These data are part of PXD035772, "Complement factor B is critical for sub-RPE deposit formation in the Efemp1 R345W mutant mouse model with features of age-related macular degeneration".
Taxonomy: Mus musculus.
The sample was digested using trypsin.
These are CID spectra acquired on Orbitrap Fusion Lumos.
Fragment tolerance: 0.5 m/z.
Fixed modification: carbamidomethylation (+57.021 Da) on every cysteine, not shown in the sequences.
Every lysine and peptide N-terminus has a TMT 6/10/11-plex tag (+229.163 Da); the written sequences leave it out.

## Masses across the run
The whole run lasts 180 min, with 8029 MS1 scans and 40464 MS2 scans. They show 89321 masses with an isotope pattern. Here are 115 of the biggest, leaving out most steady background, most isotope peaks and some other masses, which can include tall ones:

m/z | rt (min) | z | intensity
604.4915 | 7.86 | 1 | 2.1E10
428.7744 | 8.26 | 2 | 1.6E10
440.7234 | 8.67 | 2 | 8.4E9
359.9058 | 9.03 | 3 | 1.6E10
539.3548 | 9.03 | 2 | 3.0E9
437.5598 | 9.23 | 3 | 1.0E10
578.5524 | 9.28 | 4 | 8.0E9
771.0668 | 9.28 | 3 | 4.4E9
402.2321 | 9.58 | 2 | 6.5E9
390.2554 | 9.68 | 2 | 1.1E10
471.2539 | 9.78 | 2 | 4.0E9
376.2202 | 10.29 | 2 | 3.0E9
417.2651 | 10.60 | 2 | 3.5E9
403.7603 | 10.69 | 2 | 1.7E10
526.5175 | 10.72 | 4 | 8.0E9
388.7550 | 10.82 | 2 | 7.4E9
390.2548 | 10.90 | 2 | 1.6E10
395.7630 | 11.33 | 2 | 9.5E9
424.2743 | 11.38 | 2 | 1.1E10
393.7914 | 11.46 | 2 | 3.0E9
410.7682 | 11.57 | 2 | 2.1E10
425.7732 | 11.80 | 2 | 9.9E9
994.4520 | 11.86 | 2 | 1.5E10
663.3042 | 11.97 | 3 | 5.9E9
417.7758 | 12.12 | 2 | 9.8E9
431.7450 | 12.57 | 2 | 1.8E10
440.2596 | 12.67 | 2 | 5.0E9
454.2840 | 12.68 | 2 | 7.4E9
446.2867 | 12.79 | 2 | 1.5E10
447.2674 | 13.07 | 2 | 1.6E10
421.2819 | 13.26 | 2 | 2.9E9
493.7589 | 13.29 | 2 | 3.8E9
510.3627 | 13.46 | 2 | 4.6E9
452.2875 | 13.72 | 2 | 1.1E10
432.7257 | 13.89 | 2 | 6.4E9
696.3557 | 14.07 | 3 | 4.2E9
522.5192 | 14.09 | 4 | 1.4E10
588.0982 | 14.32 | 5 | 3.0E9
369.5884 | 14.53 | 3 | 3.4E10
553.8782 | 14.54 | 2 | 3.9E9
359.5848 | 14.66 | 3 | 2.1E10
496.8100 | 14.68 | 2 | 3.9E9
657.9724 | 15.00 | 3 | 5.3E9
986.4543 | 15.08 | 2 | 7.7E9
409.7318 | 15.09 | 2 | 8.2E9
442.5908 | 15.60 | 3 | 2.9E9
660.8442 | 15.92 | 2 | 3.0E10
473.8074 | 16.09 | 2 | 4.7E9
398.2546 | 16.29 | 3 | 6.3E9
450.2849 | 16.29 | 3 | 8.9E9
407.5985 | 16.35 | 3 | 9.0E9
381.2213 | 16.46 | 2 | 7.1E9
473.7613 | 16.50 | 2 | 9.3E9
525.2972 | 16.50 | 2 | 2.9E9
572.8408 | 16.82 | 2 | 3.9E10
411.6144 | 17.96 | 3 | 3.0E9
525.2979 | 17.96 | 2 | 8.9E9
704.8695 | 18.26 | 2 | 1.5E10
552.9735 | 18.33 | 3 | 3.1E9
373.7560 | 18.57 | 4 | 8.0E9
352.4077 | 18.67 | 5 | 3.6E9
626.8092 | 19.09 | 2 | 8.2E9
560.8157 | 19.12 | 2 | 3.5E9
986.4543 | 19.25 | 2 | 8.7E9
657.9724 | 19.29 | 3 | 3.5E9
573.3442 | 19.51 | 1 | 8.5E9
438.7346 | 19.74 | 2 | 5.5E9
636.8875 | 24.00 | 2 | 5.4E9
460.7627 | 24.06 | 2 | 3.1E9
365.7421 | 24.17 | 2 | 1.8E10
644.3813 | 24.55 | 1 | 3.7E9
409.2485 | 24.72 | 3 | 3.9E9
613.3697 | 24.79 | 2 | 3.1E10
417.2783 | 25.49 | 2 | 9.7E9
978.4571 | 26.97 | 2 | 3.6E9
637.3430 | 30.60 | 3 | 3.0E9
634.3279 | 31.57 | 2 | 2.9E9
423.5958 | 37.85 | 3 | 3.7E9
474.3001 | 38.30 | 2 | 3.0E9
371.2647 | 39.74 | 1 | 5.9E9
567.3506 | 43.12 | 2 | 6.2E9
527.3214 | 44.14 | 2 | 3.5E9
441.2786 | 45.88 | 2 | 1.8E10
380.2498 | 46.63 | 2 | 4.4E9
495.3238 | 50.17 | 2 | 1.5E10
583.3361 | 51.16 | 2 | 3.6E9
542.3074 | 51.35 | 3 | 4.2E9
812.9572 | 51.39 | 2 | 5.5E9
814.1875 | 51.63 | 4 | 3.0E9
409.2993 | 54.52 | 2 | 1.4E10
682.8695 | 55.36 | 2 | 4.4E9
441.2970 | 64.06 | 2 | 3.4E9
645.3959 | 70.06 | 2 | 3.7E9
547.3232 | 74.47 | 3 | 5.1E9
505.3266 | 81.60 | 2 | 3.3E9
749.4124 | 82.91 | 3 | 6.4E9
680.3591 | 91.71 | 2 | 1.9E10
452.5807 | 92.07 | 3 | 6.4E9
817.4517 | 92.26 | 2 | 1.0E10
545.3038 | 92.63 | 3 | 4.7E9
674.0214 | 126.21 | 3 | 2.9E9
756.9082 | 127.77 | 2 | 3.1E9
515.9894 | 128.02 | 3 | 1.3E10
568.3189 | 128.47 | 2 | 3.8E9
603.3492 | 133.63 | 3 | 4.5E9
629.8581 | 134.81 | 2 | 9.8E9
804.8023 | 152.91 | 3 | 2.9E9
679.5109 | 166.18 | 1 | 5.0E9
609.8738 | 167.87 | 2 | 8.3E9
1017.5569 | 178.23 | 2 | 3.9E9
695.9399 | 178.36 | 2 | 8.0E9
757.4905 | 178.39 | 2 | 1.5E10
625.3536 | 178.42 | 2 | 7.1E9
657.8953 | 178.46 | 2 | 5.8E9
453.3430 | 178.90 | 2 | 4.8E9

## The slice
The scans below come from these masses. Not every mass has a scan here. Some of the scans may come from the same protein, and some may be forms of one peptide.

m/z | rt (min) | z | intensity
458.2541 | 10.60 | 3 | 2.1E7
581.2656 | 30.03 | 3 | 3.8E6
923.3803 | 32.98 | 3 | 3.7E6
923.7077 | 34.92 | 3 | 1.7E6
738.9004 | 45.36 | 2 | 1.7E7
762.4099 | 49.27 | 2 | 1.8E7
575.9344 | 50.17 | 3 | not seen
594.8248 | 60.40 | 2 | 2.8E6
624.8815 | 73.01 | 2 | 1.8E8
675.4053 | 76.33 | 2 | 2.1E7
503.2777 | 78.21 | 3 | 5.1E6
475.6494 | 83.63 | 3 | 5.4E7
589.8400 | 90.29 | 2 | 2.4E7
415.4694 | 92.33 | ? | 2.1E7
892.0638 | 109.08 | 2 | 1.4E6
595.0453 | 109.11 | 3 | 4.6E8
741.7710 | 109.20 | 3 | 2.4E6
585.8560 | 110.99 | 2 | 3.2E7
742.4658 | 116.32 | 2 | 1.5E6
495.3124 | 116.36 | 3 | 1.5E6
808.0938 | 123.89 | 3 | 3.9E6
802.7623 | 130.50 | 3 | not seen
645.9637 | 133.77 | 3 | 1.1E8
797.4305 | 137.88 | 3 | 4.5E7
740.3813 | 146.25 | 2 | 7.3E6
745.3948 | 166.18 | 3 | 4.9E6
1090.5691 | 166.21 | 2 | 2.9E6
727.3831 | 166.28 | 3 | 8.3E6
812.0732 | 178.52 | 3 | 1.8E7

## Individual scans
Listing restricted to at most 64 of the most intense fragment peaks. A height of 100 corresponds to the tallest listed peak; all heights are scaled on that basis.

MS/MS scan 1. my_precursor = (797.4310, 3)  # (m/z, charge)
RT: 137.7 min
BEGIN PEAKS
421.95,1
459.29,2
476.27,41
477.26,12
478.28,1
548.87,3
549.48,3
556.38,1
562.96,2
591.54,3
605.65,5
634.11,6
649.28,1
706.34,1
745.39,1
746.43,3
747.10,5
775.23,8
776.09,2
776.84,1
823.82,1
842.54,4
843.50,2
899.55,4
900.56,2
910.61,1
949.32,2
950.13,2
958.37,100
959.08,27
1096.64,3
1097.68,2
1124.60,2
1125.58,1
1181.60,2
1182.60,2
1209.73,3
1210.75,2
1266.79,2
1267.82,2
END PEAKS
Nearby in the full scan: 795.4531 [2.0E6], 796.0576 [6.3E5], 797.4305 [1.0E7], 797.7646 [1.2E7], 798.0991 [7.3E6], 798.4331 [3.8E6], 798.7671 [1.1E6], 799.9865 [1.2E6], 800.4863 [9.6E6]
Interpretation: RGLP[Oxidation]GALGEIGPQGPPGDPGFR
Reliability: 35%
From: Collagen alpha-2(IV) chain (Col4a2, P08122), if the peptide is right
Ions assigned:
b18^2+: 958.37
y4: 476.27
y4 iso1: 477.26
b14^2+: 775.23
b11^2+: 634.11
b10^2+: 605.65
y8: 842.54
y9: 899.55
b9^2+: 548.87
y12^2+: 591.54
b13^2+: 746.43
b10: 1209.73
b9: 1096.64
y12: 1181.60
b10 iso1: 1210.75
b11: 1266.79
y8 iso1: 843.50
y11^2+: 562.96
y12 iso1: 1182.60
b9 iso1: 1097.68
b11 iso1: 1267.82
y11: 1124.60
b3: 556.38
y7: 745.39
b7: 910.61

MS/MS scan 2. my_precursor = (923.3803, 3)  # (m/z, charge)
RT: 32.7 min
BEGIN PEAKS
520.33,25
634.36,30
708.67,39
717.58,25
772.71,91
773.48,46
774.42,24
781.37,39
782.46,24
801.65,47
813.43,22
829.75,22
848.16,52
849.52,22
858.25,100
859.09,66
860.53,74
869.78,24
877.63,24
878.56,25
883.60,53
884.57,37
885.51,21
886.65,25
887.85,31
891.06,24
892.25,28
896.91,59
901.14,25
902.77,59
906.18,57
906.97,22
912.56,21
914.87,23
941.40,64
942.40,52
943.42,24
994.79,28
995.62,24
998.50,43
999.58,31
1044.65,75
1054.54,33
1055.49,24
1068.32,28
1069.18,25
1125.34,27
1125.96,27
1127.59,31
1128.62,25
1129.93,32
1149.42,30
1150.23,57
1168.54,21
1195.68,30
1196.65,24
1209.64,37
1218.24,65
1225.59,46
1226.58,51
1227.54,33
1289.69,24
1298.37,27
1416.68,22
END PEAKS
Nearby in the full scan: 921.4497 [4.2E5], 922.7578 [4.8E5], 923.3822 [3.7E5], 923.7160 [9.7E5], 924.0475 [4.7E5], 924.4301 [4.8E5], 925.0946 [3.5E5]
Interpretation: HCQDIDECQQGNLCM[Oxidation]NGQCR
Reliability: 99%
From: Latent-transforming growth factor beta-binding protein 1 (Ltbp1, Q8CG19)
Ions assigned:
b12^2+: 858.25
b10^2+: 772.71
y7: 941.40
b5: 883.60
y10: 1225.59
b6: 998.50
y6: 781.37
b5 iso1: 884.57
y8: 1054.54
b6 iso1: 999.58
b7: 1127.59
y5: 634.36
b14^2+: 994.79
b15^2+: 1068.32
b16^2+: 1125.34
y4: 520.33
b7 iso1: 1128.62
y6 iso1: 782.46
y8 iso1: 1055.49
b13^2+: 914.87
y9: 1168.54

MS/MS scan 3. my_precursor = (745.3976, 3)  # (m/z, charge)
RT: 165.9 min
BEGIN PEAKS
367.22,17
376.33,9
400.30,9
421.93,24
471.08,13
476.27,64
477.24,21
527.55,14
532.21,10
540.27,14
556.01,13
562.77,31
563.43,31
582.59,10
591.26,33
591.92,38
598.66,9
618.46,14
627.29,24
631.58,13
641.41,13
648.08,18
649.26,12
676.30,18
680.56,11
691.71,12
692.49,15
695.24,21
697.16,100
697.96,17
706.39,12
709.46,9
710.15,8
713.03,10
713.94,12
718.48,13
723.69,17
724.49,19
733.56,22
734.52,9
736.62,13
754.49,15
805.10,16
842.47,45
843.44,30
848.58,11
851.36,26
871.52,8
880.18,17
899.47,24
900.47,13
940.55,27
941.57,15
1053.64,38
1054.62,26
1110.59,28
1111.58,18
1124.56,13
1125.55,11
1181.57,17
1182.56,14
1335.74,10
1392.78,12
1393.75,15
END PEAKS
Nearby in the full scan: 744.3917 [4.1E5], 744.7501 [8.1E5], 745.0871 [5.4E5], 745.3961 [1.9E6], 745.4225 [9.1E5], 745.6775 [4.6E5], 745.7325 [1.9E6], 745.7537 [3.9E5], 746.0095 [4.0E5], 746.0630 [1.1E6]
Interpretation: GLP[Oxidation]GALGEIGPQGPPGDPGFR
Reliability: 70%
From: Collagen alpha-2(IV) chain (Col4a2, P08122), if the peptide is right
Ions assigned:
b13^2+: 697.16
y4: 476.27
y8: 842.47
b9: 1053.64
y5: 591.26
y11^2+: 562.77
y8 iso1: 843.44
b10: 1110.59
b8: 940.55
b9 iso1: 1054.62
y8^2+: 421.93
y9: 899.47
y4 iso1: 477.24
y13^2+: 648.08
b10 iso1: 1111.58
b17^2+: 880.18
y12: 1181.57
b8 iso1: 941.57
b6: 754.49
y12 iso1: 1182.56
b10^2+: 556.01
y11: 1124.56
b5: 641.41
y9 iso1: 900.47
b13: 1392.78
y11 iso1: 1125.55
b12: 1335.74
b2: 400.30

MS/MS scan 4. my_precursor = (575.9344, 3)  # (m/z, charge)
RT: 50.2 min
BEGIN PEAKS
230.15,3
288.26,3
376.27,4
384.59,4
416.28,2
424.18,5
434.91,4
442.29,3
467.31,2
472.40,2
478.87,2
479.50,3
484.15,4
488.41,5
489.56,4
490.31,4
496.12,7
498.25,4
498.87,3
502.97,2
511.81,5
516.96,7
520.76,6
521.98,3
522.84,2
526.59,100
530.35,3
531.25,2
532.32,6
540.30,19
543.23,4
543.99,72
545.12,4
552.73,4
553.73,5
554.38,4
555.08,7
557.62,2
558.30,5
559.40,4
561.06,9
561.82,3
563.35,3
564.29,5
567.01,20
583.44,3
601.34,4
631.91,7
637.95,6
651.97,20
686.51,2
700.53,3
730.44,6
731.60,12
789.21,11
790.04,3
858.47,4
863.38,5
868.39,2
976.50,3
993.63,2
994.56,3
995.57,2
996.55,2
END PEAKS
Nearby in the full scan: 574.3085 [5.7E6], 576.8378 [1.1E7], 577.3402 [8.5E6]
Interpretation: ELEEQHGIHCNM
Reliability: 99%
From: Transaldolase (Taldo1, Q93092)
Ions assigned:
b11^3+ or b7^2+: 526.59
b9^2+: 651.97
b10^2+ or y6: 731.60
b11^2+: 789.21
y4: 561.06
b4: 730.44
y3: 424.18
b3: 601.34
b5: 858.47
y8: 996.55
y7: 868.39
b2: 472.40

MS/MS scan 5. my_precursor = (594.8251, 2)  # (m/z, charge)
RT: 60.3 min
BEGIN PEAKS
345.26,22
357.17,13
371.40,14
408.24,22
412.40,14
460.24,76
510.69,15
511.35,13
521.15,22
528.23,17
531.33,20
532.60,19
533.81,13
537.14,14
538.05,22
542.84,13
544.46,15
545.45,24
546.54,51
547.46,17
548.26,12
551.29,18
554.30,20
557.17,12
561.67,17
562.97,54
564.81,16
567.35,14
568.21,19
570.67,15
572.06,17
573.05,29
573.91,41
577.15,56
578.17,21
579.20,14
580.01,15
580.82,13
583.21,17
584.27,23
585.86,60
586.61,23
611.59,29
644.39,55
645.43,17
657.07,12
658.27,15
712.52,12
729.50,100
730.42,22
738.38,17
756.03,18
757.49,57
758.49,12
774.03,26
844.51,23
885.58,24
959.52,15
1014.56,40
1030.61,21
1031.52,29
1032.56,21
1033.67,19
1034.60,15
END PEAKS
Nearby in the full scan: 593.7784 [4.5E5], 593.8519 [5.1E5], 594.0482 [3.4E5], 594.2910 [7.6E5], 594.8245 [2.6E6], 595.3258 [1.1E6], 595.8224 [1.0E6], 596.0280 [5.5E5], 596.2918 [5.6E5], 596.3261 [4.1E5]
Interpretation: DDALIQER
Reliability: 99%
From: XK-related protein 4 (Xkr4, Q5GH67)
Ions assigned:
y6: 729.50
b2: 460.24
prec-18^2+: 585.86
b5: 757.49
b4: 644.39
b7: 1014.56
b6: 885.58
y4: 545.45
y7: 844.51
b1: 345.26
y6 iso1: 730.42
b3: 531.33
b4 iso1: 645.43
b5 iso1: 758.49

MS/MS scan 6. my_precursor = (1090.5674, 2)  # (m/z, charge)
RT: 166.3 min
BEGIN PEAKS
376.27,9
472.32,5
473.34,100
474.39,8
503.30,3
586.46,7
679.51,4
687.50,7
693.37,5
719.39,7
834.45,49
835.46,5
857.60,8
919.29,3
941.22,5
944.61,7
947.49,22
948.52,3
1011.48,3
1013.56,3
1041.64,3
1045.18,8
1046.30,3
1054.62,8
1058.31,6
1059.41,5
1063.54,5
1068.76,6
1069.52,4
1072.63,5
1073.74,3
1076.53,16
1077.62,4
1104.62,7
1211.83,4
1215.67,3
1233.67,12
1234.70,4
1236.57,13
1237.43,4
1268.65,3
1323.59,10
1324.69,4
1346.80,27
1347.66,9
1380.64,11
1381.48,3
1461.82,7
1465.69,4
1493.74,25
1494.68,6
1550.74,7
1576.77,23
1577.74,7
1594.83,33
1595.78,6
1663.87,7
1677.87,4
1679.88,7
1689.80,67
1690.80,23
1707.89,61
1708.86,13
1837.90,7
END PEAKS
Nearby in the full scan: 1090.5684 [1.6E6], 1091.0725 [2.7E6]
Interpretation: ICSEDIECSGLTIPK
Reliability: 99%
From: Plakophilin-1 (Pkp1, P97350)
Ions assigned:
y2: 473.34
b13-18: 1689.80
b13: 1707.89
b5: 834.45
b12: 1594.83
y10: 1346.80
b11: 1493.74
b12-18: 1576.77
b13-18 iso1: 1690.80
b6: 947.49
b7: 1076.53
b13 iso1: 1708.86
b8: 1236.57
y9: 1233.67
b10: 1380.64
b9: 1323.59
y1: 376.27
y10 iso1: 1347.66
y6: 857.60
y2 iso1: 474.39
b4: 719.39
y11: 1461.82
y3: 586.46
a13: 1679.88
y14: 1837.90
y7: 944.61
y4: 687.50
y8: 1104.62
b12 iso1: 1595.78
b11 iso1: 1494.68
b5 iso1: 835.46
b8 iso1: 1237.43
b9 iso1: 1324.69
y13: 1677.87
y9 iso1: 1234.70
b7 iso1: 1077.62
a11: 1465.69
b2: 503.30
b6 iso1: 948.52
y9-18: 1215.67
b10 iso1: 1381.48

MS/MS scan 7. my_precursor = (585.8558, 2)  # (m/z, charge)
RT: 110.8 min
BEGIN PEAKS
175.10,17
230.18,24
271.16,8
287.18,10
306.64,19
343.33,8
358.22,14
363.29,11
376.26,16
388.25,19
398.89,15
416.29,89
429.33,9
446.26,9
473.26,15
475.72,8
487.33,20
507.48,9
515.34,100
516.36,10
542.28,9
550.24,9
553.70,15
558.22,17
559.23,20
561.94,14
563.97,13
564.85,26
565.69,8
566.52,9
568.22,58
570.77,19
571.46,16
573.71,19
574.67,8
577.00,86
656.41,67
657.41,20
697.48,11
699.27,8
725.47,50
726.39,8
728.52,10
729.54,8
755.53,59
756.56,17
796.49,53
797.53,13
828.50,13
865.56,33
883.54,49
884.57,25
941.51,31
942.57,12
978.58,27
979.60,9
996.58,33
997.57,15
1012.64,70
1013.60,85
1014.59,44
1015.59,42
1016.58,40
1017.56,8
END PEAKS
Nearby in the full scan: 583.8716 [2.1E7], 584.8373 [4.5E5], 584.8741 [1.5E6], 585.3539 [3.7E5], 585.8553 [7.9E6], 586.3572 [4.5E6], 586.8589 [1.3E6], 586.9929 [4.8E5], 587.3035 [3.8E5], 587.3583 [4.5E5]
Interpretation: GEVPLASLR
Reliability: 99%
From: Collagen alpha-1(VIII) chain (Col8a1, Q00780)
Ions assigned:
b3: 515.34
b2: 416.29
prec-18^2+: 577.00
y6: 656.41
y7: 755.53
b6: 796.49
b5: 725.47
b7: 883.54
b8: 996.58
b7-18: 865.56
b8-18: 978.58
y8: 884.57
y6 iso1: 657.41
a3: 487.33
a2: 388.25
y7 iso1: 756.56
y1: 175.10
b8 iso1: 997.57
y3-17: 358.22
b6 iso1: 797.53
a5: 697.48
b3 iso1: 516.36
b1: 287.18
b8-18 iso1: 979.60
y4: 446.26
y2-17 or y5-18^2+: 271.16
b5 iso1: 726.39

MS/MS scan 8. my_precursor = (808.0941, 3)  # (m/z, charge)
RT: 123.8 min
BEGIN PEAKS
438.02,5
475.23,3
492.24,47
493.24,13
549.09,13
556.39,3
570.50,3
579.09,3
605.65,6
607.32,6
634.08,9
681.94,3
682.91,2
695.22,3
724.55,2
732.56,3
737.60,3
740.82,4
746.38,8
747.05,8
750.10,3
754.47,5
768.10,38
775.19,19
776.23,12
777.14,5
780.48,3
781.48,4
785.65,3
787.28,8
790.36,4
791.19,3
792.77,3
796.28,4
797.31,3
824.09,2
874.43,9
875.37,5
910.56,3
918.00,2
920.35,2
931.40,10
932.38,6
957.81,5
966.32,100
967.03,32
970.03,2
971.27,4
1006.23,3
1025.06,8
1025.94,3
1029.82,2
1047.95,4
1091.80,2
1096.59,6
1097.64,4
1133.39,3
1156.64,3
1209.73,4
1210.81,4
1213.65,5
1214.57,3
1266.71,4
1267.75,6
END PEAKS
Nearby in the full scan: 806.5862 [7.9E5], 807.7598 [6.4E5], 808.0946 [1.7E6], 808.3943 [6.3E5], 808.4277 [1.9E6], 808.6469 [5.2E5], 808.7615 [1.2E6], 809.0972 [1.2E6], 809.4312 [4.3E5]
Interpretation: RGLP[Oxidation]GALGEIGPQGPP[Oxidation]GDP[Oxidation]GFR
Reliability: 70%
From: Collagen alpha-2(IV) chain (Col4a2, P08122), if the peptide is right
Ions assigned:
b18^2+: 966.32
y4: 492.24
b14^2+: 775.19
b9^2+: 549.09
y4 iso1: 493.24
y9: 931.40
b11^2+: 634.08
y8: 874.43
b13^2+: 746.38
y9 iso1: 932.38
b9: 1096.59
y12: 1213.65
y8 iso1: 875.37
b10: 1209.73
b11: 1266.71
b10 iso1: 1210.81
b9 iso1: 1097.64
b7: 910.56
y11: 1156.64
b3: 556.39
y12 iso1: 1214.57
b6-17: 780.48

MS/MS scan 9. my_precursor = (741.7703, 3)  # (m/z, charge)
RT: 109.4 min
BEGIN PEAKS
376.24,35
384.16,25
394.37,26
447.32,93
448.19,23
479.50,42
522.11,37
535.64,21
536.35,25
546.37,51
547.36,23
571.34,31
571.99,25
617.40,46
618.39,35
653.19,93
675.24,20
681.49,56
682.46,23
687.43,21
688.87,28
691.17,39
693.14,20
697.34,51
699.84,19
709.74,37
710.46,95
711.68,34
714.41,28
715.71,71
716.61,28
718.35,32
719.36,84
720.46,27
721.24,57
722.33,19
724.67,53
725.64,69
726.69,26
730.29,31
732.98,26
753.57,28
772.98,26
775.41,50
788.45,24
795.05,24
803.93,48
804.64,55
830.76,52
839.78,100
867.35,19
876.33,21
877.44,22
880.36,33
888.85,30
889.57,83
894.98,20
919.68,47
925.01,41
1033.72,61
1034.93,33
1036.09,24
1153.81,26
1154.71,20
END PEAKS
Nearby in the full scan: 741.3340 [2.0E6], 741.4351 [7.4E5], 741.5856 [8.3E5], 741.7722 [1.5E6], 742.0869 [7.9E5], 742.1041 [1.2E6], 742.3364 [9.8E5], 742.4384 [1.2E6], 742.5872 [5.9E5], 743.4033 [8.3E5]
Interpretation: KAEIGIAM[Dioxidation]GSGTAVAK
Reliability: 90%
From: Sarcoplasmic/endoplasmic reticulum calcium ATPase 1 (Atp2a1, Q8R429) (or a close relative)
Ions assigned:
b13^2+: 839.78
y2: 447.32
b8^2+: 653.19
y13^2+: 719.36
b9^2+: 681.49
y3: 546.37
y6: 775.41
b12^2+: 803.93
y8: 919.68
y4: 617.40
b5^2+: 479.50
b15^2+: 925.01
y1: 376.24
y5: 718.35
b7^2+: 571.34
b14^2+: 888.85
b11^2+: 753.57
b3^2+: 394.37
b12-18^2+: 795.05
y3 iso1: 547.36
y2 iso1: 448.19

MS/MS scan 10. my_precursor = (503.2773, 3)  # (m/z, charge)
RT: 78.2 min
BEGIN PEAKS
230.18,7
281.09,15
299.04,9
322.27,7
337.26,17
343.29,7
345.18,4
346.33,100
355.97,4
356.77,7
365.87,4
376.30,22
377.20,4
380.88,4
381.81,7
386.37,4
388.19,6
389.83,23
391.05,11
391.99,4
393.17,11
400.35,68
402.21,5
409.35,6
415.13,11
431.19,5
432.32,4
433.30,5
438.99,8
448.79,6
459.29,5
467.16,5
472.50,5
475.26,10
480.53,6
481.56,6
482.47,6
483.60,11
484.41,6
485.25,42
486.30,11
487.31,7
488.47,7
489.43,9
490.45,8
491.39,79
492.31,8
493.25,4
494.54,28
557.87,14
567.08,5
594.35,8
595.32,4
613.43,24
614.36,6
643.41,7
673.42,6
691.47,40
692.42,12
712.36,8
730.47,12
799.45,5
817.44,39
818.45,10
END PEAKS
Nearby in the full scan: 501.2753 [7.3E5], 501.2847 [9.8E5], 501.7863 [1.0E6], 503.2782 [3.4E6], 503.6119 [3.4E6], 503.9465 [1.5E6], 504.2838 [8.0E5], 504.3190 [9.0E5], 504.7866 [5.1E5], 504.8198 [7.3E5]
Interpretation: GDLGASSPSMK
Reliability: 99%
From: AHNAK nucleoprotein (Ahnak, E9Q616)
Ions assigned:
y4^2+: 346.33
b7-18^2+: 400.35
y4: 691.47
b7: 817.44
y5^2+: 389.83
y1: 376.30
b10-18^2+: 557.87
b6: 730.47
y4 iso1: 692.42
b7 iso1: 818.45
y2-18: 489.43
y3: 594.35
b5: 643.41
y4-18: 673.42
y6^2+: 433.30
b2: 402.21
y1 iso1: 377.20
y3 iso1: 595.32

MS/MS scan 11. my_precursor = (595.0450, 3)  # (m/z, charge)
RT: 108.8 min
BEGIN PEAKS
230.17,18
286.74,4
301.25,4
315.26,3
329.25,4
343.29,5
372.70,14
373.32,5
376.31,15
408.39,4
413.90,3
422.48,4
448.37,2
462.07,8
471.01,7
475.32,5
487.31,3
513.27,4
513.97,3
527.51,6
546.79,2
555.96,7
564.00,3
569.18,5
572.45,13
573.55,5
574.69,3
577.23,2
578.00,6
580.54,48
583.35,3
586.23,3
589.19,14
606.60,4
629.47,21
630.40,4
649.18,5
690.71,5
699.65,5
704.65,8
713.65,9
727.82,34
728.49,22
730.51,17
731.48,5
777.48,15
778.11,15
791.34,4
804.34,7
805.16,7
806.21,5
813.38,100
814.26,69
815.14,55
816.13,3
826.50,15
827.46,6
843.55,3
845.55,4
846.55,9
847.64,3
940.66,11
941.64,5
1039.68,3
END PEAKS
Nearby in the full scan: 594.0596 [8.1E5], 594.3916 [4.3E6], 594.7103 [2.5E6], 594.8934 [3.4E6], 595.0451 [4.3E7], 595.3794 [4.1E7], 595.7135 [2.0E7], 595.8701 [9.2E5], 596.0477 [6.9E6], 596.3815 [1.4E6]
Interpretation: VGTTRVPLTGPVK
Reliability: 99%
From: Sarcoplasmic/endoplasmic reticulum calcium ATPase 1 (Atp2a1, Q8R429)
Ions assigned:
y12^2+: 727.82
y4: 629.47
y5: 730.51
y1: 376.31
b6-17 or y6-17: 826.50
prec-18^3+: 589.19
b5^2+: 372.70
y3: 572.45
y7 or b7: 940.66
b12^2+: 704.65
b9^2+: 578.00
b8^2+: 527.51
y5 iso1: 731.48
y2: 475.32
y3 iso1: 573.55
y11^2+: 699.65
b10^2+: 606.60
y4 iso1: 630.40
a1: 301.25
b1: 329.25
b3: 487.31
y8: 1039.68
y4^2+: 315.26

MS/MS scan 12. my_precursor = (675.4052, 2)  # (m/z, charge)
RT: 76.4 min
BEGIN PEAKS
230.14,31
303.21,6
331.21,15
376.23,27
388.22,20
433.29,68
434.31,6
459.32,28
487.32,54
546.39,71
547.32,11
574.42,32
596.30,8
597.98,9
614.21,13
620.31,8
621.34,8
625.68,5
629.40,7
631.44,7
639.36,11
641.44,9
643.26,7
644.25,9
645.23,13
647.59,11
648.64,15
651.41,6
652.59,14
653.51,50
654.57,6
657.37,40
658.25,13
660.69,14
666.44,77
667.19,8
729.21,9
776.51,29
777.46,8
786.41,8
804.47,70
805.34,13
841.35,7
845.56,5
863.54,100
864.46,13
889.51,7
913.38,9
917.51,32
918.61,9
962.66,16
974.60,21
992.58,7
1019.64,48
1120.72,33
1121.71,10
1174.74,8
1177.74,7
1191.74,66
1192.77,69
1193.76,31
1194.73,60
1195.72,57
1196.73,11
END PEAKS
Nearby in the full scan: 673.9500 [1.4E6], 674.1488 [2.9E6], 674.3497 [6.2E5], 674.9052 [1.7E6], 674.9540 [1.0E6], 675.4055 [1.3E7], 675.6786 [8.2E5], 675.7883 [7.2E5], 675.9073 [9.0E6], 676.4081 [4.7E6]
Interpretation: TGVSTEIGK
Reliability: 99%
From: Sarcoplasmic/endoplasmic reticulum calcium ATPase 1 (Atp2a1, Q8R429)
Ions assigned:
y6: 863.54
prec-18^2+: 666.44
y3: 546.39
b6: 804.47
y2: 433.29
b3: 487.32
y8: 1019.64
b5-18: 657.37
b4: 574.42
b7: 917.51
y5: 776.51
a3: 459.32
y1: 376.23
b8: 974.60
b2: 388.22
y7: 962.66
b1: 331.21
b5-18 iso1: 658.25
b6 iso1: 805.34
y6 iso1: 864.46
y3 iso1: 547.32
b7 iso1: 918.61
b6-18: 786.41
y5 iso1: 777.46
a7: 889.51
y2 iso1: 434.31
a1: 303.21
y6-18: 845.56

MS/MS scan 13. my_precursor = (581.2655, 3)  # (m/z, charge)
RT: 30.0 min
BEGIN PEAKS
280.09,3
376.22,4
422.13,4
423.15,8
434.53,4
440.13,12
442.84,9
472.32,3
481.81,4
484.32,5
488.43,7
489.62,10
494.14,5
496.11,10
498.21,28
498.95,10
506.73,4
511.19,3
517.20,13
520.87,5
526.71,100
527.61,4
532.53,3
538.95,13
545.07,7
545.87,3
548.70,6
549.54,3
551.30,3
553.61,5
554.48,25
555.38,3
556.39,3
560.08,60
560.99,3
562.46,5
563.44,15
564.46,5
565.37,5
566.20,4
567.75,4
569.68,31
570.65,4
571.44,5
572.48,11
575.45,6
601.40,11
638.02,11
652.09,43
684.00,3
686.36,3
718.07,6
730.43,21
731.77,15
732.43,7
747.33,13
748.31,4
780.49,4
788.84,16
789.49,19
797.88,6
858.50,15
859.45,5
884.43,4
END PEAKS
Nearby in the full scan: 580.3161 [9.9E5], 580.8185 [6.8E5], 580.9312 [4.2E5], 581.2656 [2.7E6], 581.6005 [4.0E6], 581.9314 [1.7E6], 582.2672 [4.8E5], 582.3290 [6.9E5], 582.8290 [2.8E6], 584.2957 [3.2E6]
Relative to scan 4, the neutral mass is about 15.99 Da heavier. The peaks in common include that scan's b2, b3, b4, b5, b9^2+ and b11^2+. Shifted by that mass: scan 4's y3 to 440.13, y7 to 884.43.
Interpretation: ELEEQHGIHCNM[Oxidation]
Reliability: 99%
From: Transaldolase (Taldo1, Q93092)
Ions assigned:
b7^2+: 526.71
b9^2+: 652.09
b6^2+ or y8-17^2+: 498.21
b4: 730.43
b11^2+: 788.84
b10^2+: 731.77
b5: 858.50
y6: 747.33
y3: 440.13
b3: 601.40
y7^2+: 442.84
y3-17: 423.15
y9^2+: 571.44
b5 iso1: 859.45
y8^2+: 506.73
y7: 884.43
y6 iso1: 748.31
y3-18: 422.13
b2: 472.32
y2: 280.09

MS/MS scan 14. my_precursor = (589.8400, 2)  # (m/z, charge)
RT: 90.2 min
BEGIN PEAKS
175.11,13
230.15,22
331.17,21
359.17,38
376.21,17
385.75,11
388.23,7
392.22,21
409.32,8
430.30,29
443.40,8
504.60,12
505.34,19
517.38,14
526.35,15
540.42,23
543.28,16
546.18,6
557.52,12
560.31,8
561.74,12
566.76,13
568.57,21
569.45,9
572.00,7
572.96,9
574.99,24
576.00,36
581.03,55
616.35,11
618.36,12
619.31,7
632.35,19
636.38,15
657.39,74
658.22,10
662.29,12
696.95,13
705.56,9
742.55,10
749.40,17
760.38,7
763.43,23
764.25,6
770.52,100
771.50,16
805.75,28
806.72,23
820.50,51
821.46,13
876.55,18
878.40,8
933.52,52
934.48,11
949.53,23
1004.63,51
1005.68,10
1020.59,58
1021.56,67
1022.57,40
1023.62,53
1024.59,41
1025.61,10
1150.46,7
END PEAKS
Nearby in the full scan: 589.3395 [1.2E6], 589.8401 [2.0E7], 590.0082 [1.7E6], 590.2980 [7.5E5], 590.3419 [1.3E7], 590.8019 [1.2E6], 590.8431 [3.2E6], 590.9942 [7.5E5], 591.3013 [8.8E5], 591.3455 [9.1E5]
Interpretation: EALNIYAR
Reliability: 99%
From: Tetratricopeptide repeat protein 7B (Ttc7b, E9Q6P5)
Ions assigned:
b5: 770.52
b4: 657.39
prec-18^2+: 581.03
b6: 933.52
b7: 1004.63
y7: 820.50
b1: 359.17
b2: 430.30
a1: 331.17
y3-17: 392.22
y4-17: 505.34
y6: 749.40
b5 iso1: 771.50
b3: 543.28
y5: 636.38
y1: 175.11
y7 iso1: 821.46
y5-18: 618.36
b6 iso1: 934.48
b7 iso1: 1005.68
b4 iso1: 658.22
y3: 409.32

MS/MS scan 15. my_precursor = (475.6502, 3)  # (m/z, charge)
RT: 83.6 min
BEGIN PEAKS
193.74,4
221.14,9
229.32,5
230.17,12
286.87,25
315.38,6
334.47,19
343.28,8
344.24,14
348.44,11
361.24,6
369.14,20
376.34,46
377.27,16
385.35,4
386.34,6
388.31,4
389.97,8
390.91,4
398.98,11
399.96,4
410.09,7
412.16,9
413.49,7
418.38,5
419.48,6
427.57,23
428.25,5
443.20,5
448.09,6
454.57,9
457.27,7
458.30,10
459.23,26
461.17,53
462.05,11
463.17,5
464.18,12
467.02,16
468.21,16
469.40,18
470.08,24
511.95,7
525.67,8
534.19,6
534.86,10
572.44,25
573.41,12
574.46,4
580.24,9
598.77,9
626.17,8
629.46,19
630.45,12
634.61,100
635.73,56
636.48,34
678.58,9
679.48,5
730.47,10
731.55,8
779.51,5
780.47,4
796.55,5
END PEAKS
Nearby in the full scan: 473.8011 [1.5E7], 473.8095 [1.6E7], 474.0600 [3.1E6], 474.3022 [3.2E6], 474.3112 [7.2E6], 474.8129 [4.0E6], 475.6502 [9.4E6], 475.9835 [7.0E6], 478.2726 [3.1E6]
Compared with scan 11, the neutral mass is about 358.18 Da lighter. Recurring here: that scan's y1, y3, y4, y4^2+ and y5. Moved by the same mass, divided by the ion's charge: that scan's b5^2+ to 193.74 (b1^2+ here), b8^2+ to 348.44 (b4^2+ here), b9^2+ to 398.98 (b5^2+ here), b10^2+ to 427.57 (b6^2+ here), b12^2+ to 525.67 (b8^2+ here).
Interpretation: RVPLTGPVK
Reliability: 95%
From: Sarcoplasmic/endoplasmic reticulum calcium ATPase 1 (Atp2a1, Q8R429)
Ions assigned:
y1: 376.34
y3: 572.44
y3^2+: 286.87
b6^2+: 427.57
y4: 629.46
y1 iso1: 377.27
b7-18^2+: 467.02
y3 iso1: 573.41
b4^2+: 348.44
b5^2+: 398.98
y2-17: 458.30
y5: 730.47
b5-18^2+: 389.97
b8^2+: 525.67
y4^2+: 315.38
b1: 386.34
b5: 796.55
b1^2+: 193.74

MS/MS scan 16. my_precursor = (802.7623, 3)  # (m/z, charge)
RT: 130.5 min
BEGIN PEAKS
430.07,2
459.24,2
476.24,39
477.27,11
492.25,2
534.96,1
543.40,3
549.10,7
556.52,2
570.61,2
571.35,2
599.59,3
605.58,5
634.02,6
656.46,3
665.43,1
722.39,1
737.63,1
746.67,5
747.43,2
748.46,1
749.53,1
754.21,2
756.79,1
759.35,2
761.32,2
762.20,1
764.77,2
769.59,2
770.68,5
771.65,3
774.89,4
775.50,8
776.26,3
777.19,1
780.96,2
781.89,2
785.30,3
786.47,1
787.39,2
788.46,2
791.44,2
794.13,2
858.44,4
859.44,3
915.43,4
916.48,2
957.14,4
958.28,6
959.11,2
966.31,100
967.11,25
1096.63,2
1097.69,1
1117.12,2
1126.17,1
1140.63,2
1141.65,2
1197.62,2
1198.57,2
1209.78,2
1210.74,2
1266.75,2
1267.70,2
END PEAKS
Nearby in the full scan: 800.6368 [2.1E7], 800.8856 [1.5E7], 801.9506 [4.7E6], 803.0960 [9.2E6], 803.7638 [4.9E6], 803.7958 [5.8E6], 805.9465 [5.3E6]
Interpretation: unknown

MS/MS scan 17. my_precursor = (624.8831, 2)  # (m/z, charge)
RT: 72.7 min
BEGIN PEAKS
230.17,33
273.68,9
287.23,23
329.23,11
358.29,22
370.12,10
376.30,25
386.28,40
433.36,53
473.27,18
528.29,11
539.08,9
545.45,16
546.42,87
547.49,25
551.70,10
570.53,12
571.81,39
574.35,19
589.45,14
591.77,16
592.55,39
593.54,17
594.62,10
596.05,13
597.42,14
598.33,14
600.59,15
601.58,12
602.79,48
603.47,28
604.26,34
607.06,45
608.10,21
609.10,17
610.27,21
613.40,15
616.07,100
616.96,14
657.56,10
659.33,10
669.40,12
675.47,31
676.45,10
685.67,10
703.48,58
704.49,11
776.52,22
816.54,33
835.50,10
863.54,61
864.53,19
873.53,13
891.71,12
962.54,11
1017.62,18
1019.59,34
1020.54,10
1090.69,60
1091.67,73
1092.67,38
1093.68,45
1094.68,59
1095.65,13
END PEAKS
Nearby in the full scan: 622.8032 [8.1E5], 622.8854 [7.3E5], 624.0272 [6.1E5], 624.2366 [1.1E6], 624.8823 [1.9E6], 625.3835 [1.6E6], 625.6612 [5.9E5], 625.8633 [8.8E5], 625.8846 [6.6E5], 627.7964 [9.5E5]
Against scan 12, the neutral mass is about 101.04 Da lighter. Shared peaks include that scan's y1, y2, y3, y5, y6 and y7. Shifted by that mass: that scan's b2 to 287.23 (b1 here), b3 to 386.28 (b2 here), b4 to 473.27 (b3 here), b6 to 703.48 (b5 here), b7 to 816.54 (b6 here).
Interpretation: GVSTEIGK
Reliability: 99%
From: Sarcoplasmic/endoplasmic reticulum calcium ATPase 1 (Atp2a1, Q8R429)
Ions assigned:
prec-18^2+: 616.07
y3: 546.42
y6: 863.54
b5: 703.48
y2: 433.36
b2: 386.28
b6: 816.54
y4: 675.47
y3 iso1: 547.49
y1: 376.30
b1: 287.23
y5: 776.52
a2 or y1-18: 358.29
y6 iso1: 864.53
b4: 574.35
b3: 473.27
b7: 873.53
b5 iso1: 704.49
y7: 962.54
y4 iso1: 676.45

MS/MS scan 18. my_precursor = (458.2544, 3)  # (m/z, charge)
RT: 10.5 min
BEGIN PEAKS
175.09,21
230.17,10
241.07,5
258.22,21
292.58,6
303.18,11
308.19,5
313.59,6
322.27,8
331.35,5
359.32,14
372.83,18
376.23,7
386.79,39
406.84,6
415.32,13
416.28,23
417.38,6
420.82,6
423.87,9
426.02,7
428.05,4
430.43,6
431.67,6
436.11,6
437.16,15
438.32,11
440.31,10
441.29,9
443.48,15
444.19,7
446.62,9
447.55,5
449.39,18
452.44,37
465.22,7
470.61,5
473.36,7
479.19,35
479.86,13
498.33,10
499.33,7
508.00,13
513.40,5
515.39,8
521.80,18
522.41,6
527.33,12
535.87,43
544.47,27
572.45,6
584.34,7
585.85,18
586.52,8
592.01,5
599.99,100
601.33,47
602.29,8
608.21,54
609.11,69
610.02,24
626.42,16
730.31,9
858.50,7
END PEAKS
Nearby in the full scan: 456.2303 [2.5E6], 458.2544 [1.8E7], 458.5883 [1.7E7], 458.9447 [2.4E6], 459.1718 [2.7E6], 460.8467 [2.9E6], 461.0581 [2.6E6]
Interpretation: ERQEGQLQR
Reliability: 99%
From: Coiled-coil domain-containing protein 177 (Ccdc177, Q3UHB8)
Ions assigned:
b8^2+: 599.99
y5: 601.33
b7^2+: 535.87
b4^2+: 386.79
prec-18^3+: 452.44
b6^2+: 479.19
y4: 544.47
y3: 416.28
b2^2+: 258.22
y1: 175.09
b3-17: 626.42
b1: 359.32
y8^2+: 508.00
b5^2+: 415.32
y2: 303.18
b2-17: 498.33
y6: 730.31
b3^2+: 322.27
y5 iso1: 602.29
b2: 515.39
y7: 858.50
y5-17: 584.34
y3 iso1: 417.38

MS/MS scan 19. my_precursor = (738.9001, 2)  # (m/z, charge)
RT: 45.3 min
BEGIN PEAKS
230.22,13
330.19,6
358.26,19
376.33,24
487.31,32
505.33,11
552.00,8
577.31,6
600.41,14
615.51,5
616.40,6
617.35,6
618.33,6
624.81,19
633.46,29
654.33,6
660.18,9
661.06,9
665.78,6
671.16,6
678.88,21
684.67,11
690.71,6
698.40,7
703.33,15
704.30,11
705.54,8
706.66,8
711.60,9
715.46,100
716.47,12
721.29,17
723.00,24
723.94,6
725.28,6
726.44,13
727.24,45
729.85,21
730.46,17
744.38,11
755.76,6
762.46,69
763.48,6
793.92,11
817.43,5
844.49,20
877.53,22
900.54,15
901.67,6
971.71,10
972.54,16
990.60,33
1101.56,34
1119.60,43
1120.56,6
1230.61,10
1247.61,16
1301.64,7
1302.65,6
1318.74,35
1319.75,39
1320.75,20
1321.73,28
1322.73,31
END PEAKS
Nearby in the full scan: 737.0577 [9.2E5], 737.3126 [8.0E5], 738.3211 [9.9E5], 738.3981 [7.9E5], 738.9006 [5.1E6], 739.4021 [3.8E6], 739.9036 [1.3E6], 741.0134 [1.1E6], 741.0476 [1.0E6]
Interpretation: QELDEQEK
Reliability: 99%
From: Structural maintenance of chromosomes flexible hinge domain-containing protein 1 (Smchd1, Q6P5D8)
Ions assigned:
b4: 715.46
y4: 762.46
y7: 1119.60
b7: 1101.56
y6: 990.60
b2: 487.31
y3: 633.46
y1: 376.33
y5: 877.53
prec-18^2+: 729.85
b5: 844.49
b1: 358.26
b6: 972.54
b3: 600.41
b4 iso1: 716.47
y2: 505.33
y4-18: 744.38
b4-17: 698.40
y3-17: 616.40
y4 iso1: 763.48
a1: 330.19
y7 iso1: 1120.56
y3-18: 615.51

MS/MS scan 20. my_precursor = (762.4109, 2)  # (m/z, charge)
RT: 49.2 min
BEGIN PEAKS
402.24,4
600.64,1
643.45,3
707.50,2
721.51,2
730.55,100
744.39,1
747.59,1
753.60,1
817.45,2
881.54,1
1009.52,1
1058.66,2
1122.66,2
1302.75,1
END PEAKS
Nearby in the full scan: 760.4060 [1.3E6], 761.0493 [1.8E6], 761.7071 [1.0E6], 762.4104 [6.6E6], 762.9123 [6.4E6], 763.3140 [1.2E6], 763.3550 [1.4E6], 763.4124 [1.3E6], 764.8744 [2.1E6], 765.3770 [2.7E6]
Relative to scan 10, the neutral mass is about 16.00 Da heavier. The peaks in common include scan 10's b2, b5, b6 and b7. Shifted by that mass: that scan's y4 to 707.50.
Interpretation: GDLGASSPSM[Oxidation]K
Reliability: 99%
From: AHNAK nucleoprotein (Ahnak, E9Q616)
Ions assigned:
b6: 730.55
b2: 402.24
b5: 643.45
b7: 817.45
y4: 707.50

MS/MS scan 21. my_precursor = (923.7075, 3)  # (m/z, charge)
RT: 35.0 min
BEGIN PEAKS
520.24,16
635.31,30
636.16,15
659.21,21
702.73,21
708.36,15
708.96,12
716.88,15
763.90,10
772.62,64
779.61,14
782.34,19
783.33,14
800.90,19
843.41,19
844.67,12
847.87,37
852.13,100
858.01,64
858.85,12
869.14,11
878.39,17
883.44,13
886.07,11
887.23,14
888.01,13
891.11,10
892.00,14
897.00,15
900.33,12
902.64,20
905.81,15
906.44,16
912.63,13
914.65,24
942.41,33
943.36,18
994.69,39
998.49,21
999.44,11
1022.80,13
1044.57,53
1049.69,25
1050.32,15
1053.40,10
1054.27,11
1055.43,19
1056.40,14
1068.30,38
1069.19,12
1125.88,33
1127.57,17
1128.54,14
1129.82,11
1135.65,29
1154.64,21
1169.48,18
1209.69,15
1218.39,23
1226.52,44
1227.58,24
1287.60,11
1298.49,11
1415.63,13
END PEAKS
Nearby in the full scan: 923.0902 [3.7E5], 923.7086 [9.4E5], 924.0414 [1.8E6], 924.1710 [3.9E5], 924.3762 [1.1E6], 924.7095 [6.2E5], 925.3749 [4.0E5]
Against scan 2, this peptide measures about 0.98 Da heavier. The peaks in common include that scan's b6, b7, b10^2+, b12^2+, b13^2+, b14^2+, b15^2+ and y4.
Interpretation: HCQDIDECQQGNLCM[Oxidation]N[Deamidated]GQCR
Reliability: 98%
From: Latent-transforming growth factor beta-binding protein 1 (Ltbp1, Q8CG19)
Ions assigned:
b12^2+: 858.01
b10^2+: 772.62
y10: 1226.52
b14^2+: 994.69
b15^2+: 1068.30
b16^2+: 1125.88
y7: 942.41
y5: 635.31
y10 iso1: 1227.58
b13^2+: 914.65
b6: 998.49
y6: 782.34
y8: 1055.43
b11^2+: 800.90
y9: 1169.48
y7 iso1: 943.36
b7: 1127.57
y4: 520.24
y5 iso1: 636.16
b9^2+: 708.36
y8 iso1: 1056.40
b7 iso1: 1128.54
b9: 1415.63
b5: 883.44
b19^2+: 1298.49
b8: 1287.60
b6 iso1: 999.44

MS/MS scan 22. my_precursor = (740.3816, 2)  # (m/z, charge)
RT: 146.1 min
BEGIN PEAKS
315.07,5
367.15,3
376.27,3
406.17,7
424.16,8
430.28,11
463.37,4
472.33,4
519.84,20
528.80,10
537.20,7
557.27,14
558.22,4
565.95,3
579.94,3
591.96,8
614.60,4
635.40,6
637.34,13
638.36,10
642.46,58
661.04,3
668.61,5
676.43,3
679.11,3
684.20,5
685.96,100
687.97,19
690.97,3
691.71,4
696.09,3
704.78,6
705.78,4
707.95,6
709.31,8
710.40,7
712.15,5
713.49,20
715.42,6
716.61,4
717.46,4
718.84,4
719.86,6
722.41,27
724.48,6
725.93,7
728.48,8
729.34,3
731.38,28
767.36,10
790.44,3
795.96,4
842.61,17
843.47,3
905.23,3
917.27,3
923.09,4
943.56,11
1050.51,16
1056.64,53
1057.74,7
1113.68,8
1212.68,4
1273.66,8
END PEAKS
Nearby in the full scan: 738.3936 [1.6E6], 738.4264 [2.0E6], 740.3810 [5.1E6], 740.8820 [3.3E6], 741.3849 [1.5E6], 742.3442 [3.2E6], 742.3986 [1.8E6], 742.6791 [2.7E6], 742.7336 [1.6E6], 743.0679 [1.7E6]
Interpretation: SLPSVETLGCTS
Reliability: 99%
From: Sarcoplasmic/endoplasmic reticulum calcium ATPase 1 (Atp2a1, Q8R429) (or a close relative)
Ions assigned:
b8: 1056.64
prec-18^2+: 731.38
b5: 713.49
b6: 842.61
y10: 1050.51
b2: 430.28
b7: 943.56
y7: 767.36
y4: 424.16
b9: 1113.68
b10: 1273.66
y4-18: 406.17
y5: 537.20
b8 iso1: 1057.74
b6 iso1: 843.47
y3: 367.15

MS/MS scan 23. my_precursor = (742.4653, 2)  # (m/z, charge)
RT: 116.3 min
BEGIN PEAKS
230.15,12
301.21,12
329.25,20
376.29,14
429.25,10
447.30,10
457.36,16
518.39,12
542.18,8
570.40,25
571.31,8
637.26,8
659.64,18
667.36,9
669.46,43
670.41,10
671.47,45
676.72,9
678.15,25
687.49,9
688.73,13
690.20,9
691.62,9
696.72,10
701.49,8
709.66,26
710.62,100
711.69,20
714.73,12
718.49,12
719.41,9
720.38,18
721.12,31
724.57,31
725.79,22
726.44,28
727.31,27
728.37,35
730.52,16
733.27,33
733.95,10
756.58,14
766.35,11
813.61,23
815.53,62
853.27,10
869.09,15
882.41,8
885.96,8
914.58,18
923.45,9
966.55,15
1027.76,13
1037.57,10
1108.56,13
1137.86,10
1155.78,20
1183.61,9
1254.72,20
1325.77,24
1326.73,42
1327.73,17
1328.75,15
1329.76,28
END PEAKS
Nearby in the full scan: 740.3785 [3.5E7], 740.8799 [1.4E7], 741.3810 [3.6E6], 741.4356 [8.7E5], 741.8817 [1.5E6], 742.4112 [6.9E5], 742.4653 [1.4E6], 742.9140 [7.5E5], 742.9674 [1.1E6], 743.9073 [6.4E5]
Interpretation: VQLVSGPPTK
Reliability: 99%
From: Structural maintenance of chromosomes flexible hinge domain-containing protein 1 (Smchd1, Q6P5D8)
Ions assigned:
y6: 815.53
y4: 671.47
b4: 669.46
y5: 728.37
prec-18^2+: 733.27
b3: 570.40
b6: 813.61
b1: 329.25
y9: 1155.78
y7: 914.58
b2: 457.36
b5: 756.58
y1: 376.29
b9: 1108.56
y8: 1027.76
a1: 301.21
a2: 429.25
b4 iso1: 670.41
b3 iso1: 571.31

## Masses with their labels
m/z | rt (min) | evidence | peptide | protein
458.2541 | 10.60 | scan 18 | ERQEGQLQR | Ccdc177
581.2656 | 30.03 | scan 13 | ELEEQHGIHCNM[Oxidation] | Taldo1
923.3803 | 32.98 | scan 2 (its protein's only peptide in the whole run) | HCQDIDECQQGNLCM[Oxidation]NGQCR | Ltbp1 (rests on one peptide)
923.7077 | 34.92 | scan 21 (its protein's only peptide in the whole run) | HCQDIDECQQGNLCM[Oxidation]N[Deamidated]GQCR | Ltbp1 (rests on one peptide)
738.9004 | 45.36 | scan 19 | QELDEQEK | Smchd1
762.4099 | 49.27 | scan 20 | GDLGASSPSM[Oxidation]K | Ahnak
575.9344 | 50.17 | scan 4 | ELEEQHGIHCNM | Taldo1
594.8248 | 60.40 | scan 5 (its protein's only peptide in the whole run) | DDALIQER | Xkr4 (rests on one peptide)
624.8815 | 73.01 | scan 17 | GVSTEIGK | Atp2a1
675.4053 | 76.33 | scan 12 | TGVSTEIGK | Atp2a1
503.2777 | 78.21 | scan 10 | GDLGASSPSMK | Ahnak
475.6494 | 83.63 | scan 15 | RVPLTGPVK | Atp2a1
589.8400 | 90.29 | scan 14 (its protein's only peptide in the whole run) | EALNIYAR | Ttc7b (rests on one peptide)
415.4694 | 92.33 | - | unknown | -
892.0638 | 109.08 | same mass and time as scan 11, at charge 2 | VGTTRVPLTGPVK | Atp2a1
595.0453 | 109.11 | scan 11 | VGTTRVPLTGPVK | Atp2a1
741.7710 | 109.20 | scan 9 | KAEIGIAM[Dioxidation]GSGTAVAK | Atp2a1 (or a close relative)
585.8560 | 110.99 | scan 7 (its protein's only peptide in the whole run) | GEVPLASLR | Col8a1 (rests on one peptide)
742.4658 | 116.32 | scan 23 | VQLVSGPPTK | Smchd1
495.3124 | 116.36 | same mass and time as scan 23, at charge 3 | VQLVSGPPTK | Smchd1
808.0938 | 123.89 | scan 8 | RGLP[Oxidation]GALGEIGPQGPP[Oxidation]GDP[Oxidation]GFR (uncertain) | Col4a2, if the peptide is right
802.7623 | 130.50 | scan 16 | unknown | -
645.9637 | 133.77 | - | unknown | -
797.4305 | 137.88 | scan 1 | RGLP[Oxidation]GALGEIGPQGPPGDPGFR (only a guess) | Col4a2, if the peptide is right
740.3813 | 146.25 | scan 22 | SLPSVETLGCTS | Atp2a1 (or a close relative)
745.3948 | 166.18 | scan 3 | GLP[Oxidation]GALGEIGPQGPPGDPGFR (uncertain) | Col4a2, if the peptide is right
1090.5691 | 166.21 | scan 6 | ICSEDIECSGLTIPK | Pkp1
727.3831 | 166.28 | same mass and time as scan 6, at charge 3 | ICSEDIECSGLTIPK | Pkp1
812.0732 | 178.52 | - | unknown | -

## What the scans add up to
- Scans 9, 11, 12, 15, 17 and 22: 6 peptides of Sarcoplasmic/endoplasmic reticulum calcium ATPase 1 (Atp2a1, Q8R429). These scans cover residues 226-234, 335-346, 530-542 and 713-728 of its 994 residues. 2 of the peptides could also come from a close relative.
- Scans 19 and 23: 2 peptides of Structural maintenance of chromosomes flexible hinge domain-containing protein 1 (Smchd1, Q6P5D8). These scans cover residues 1248-1257 and 1944-1951 of its 2007 residues.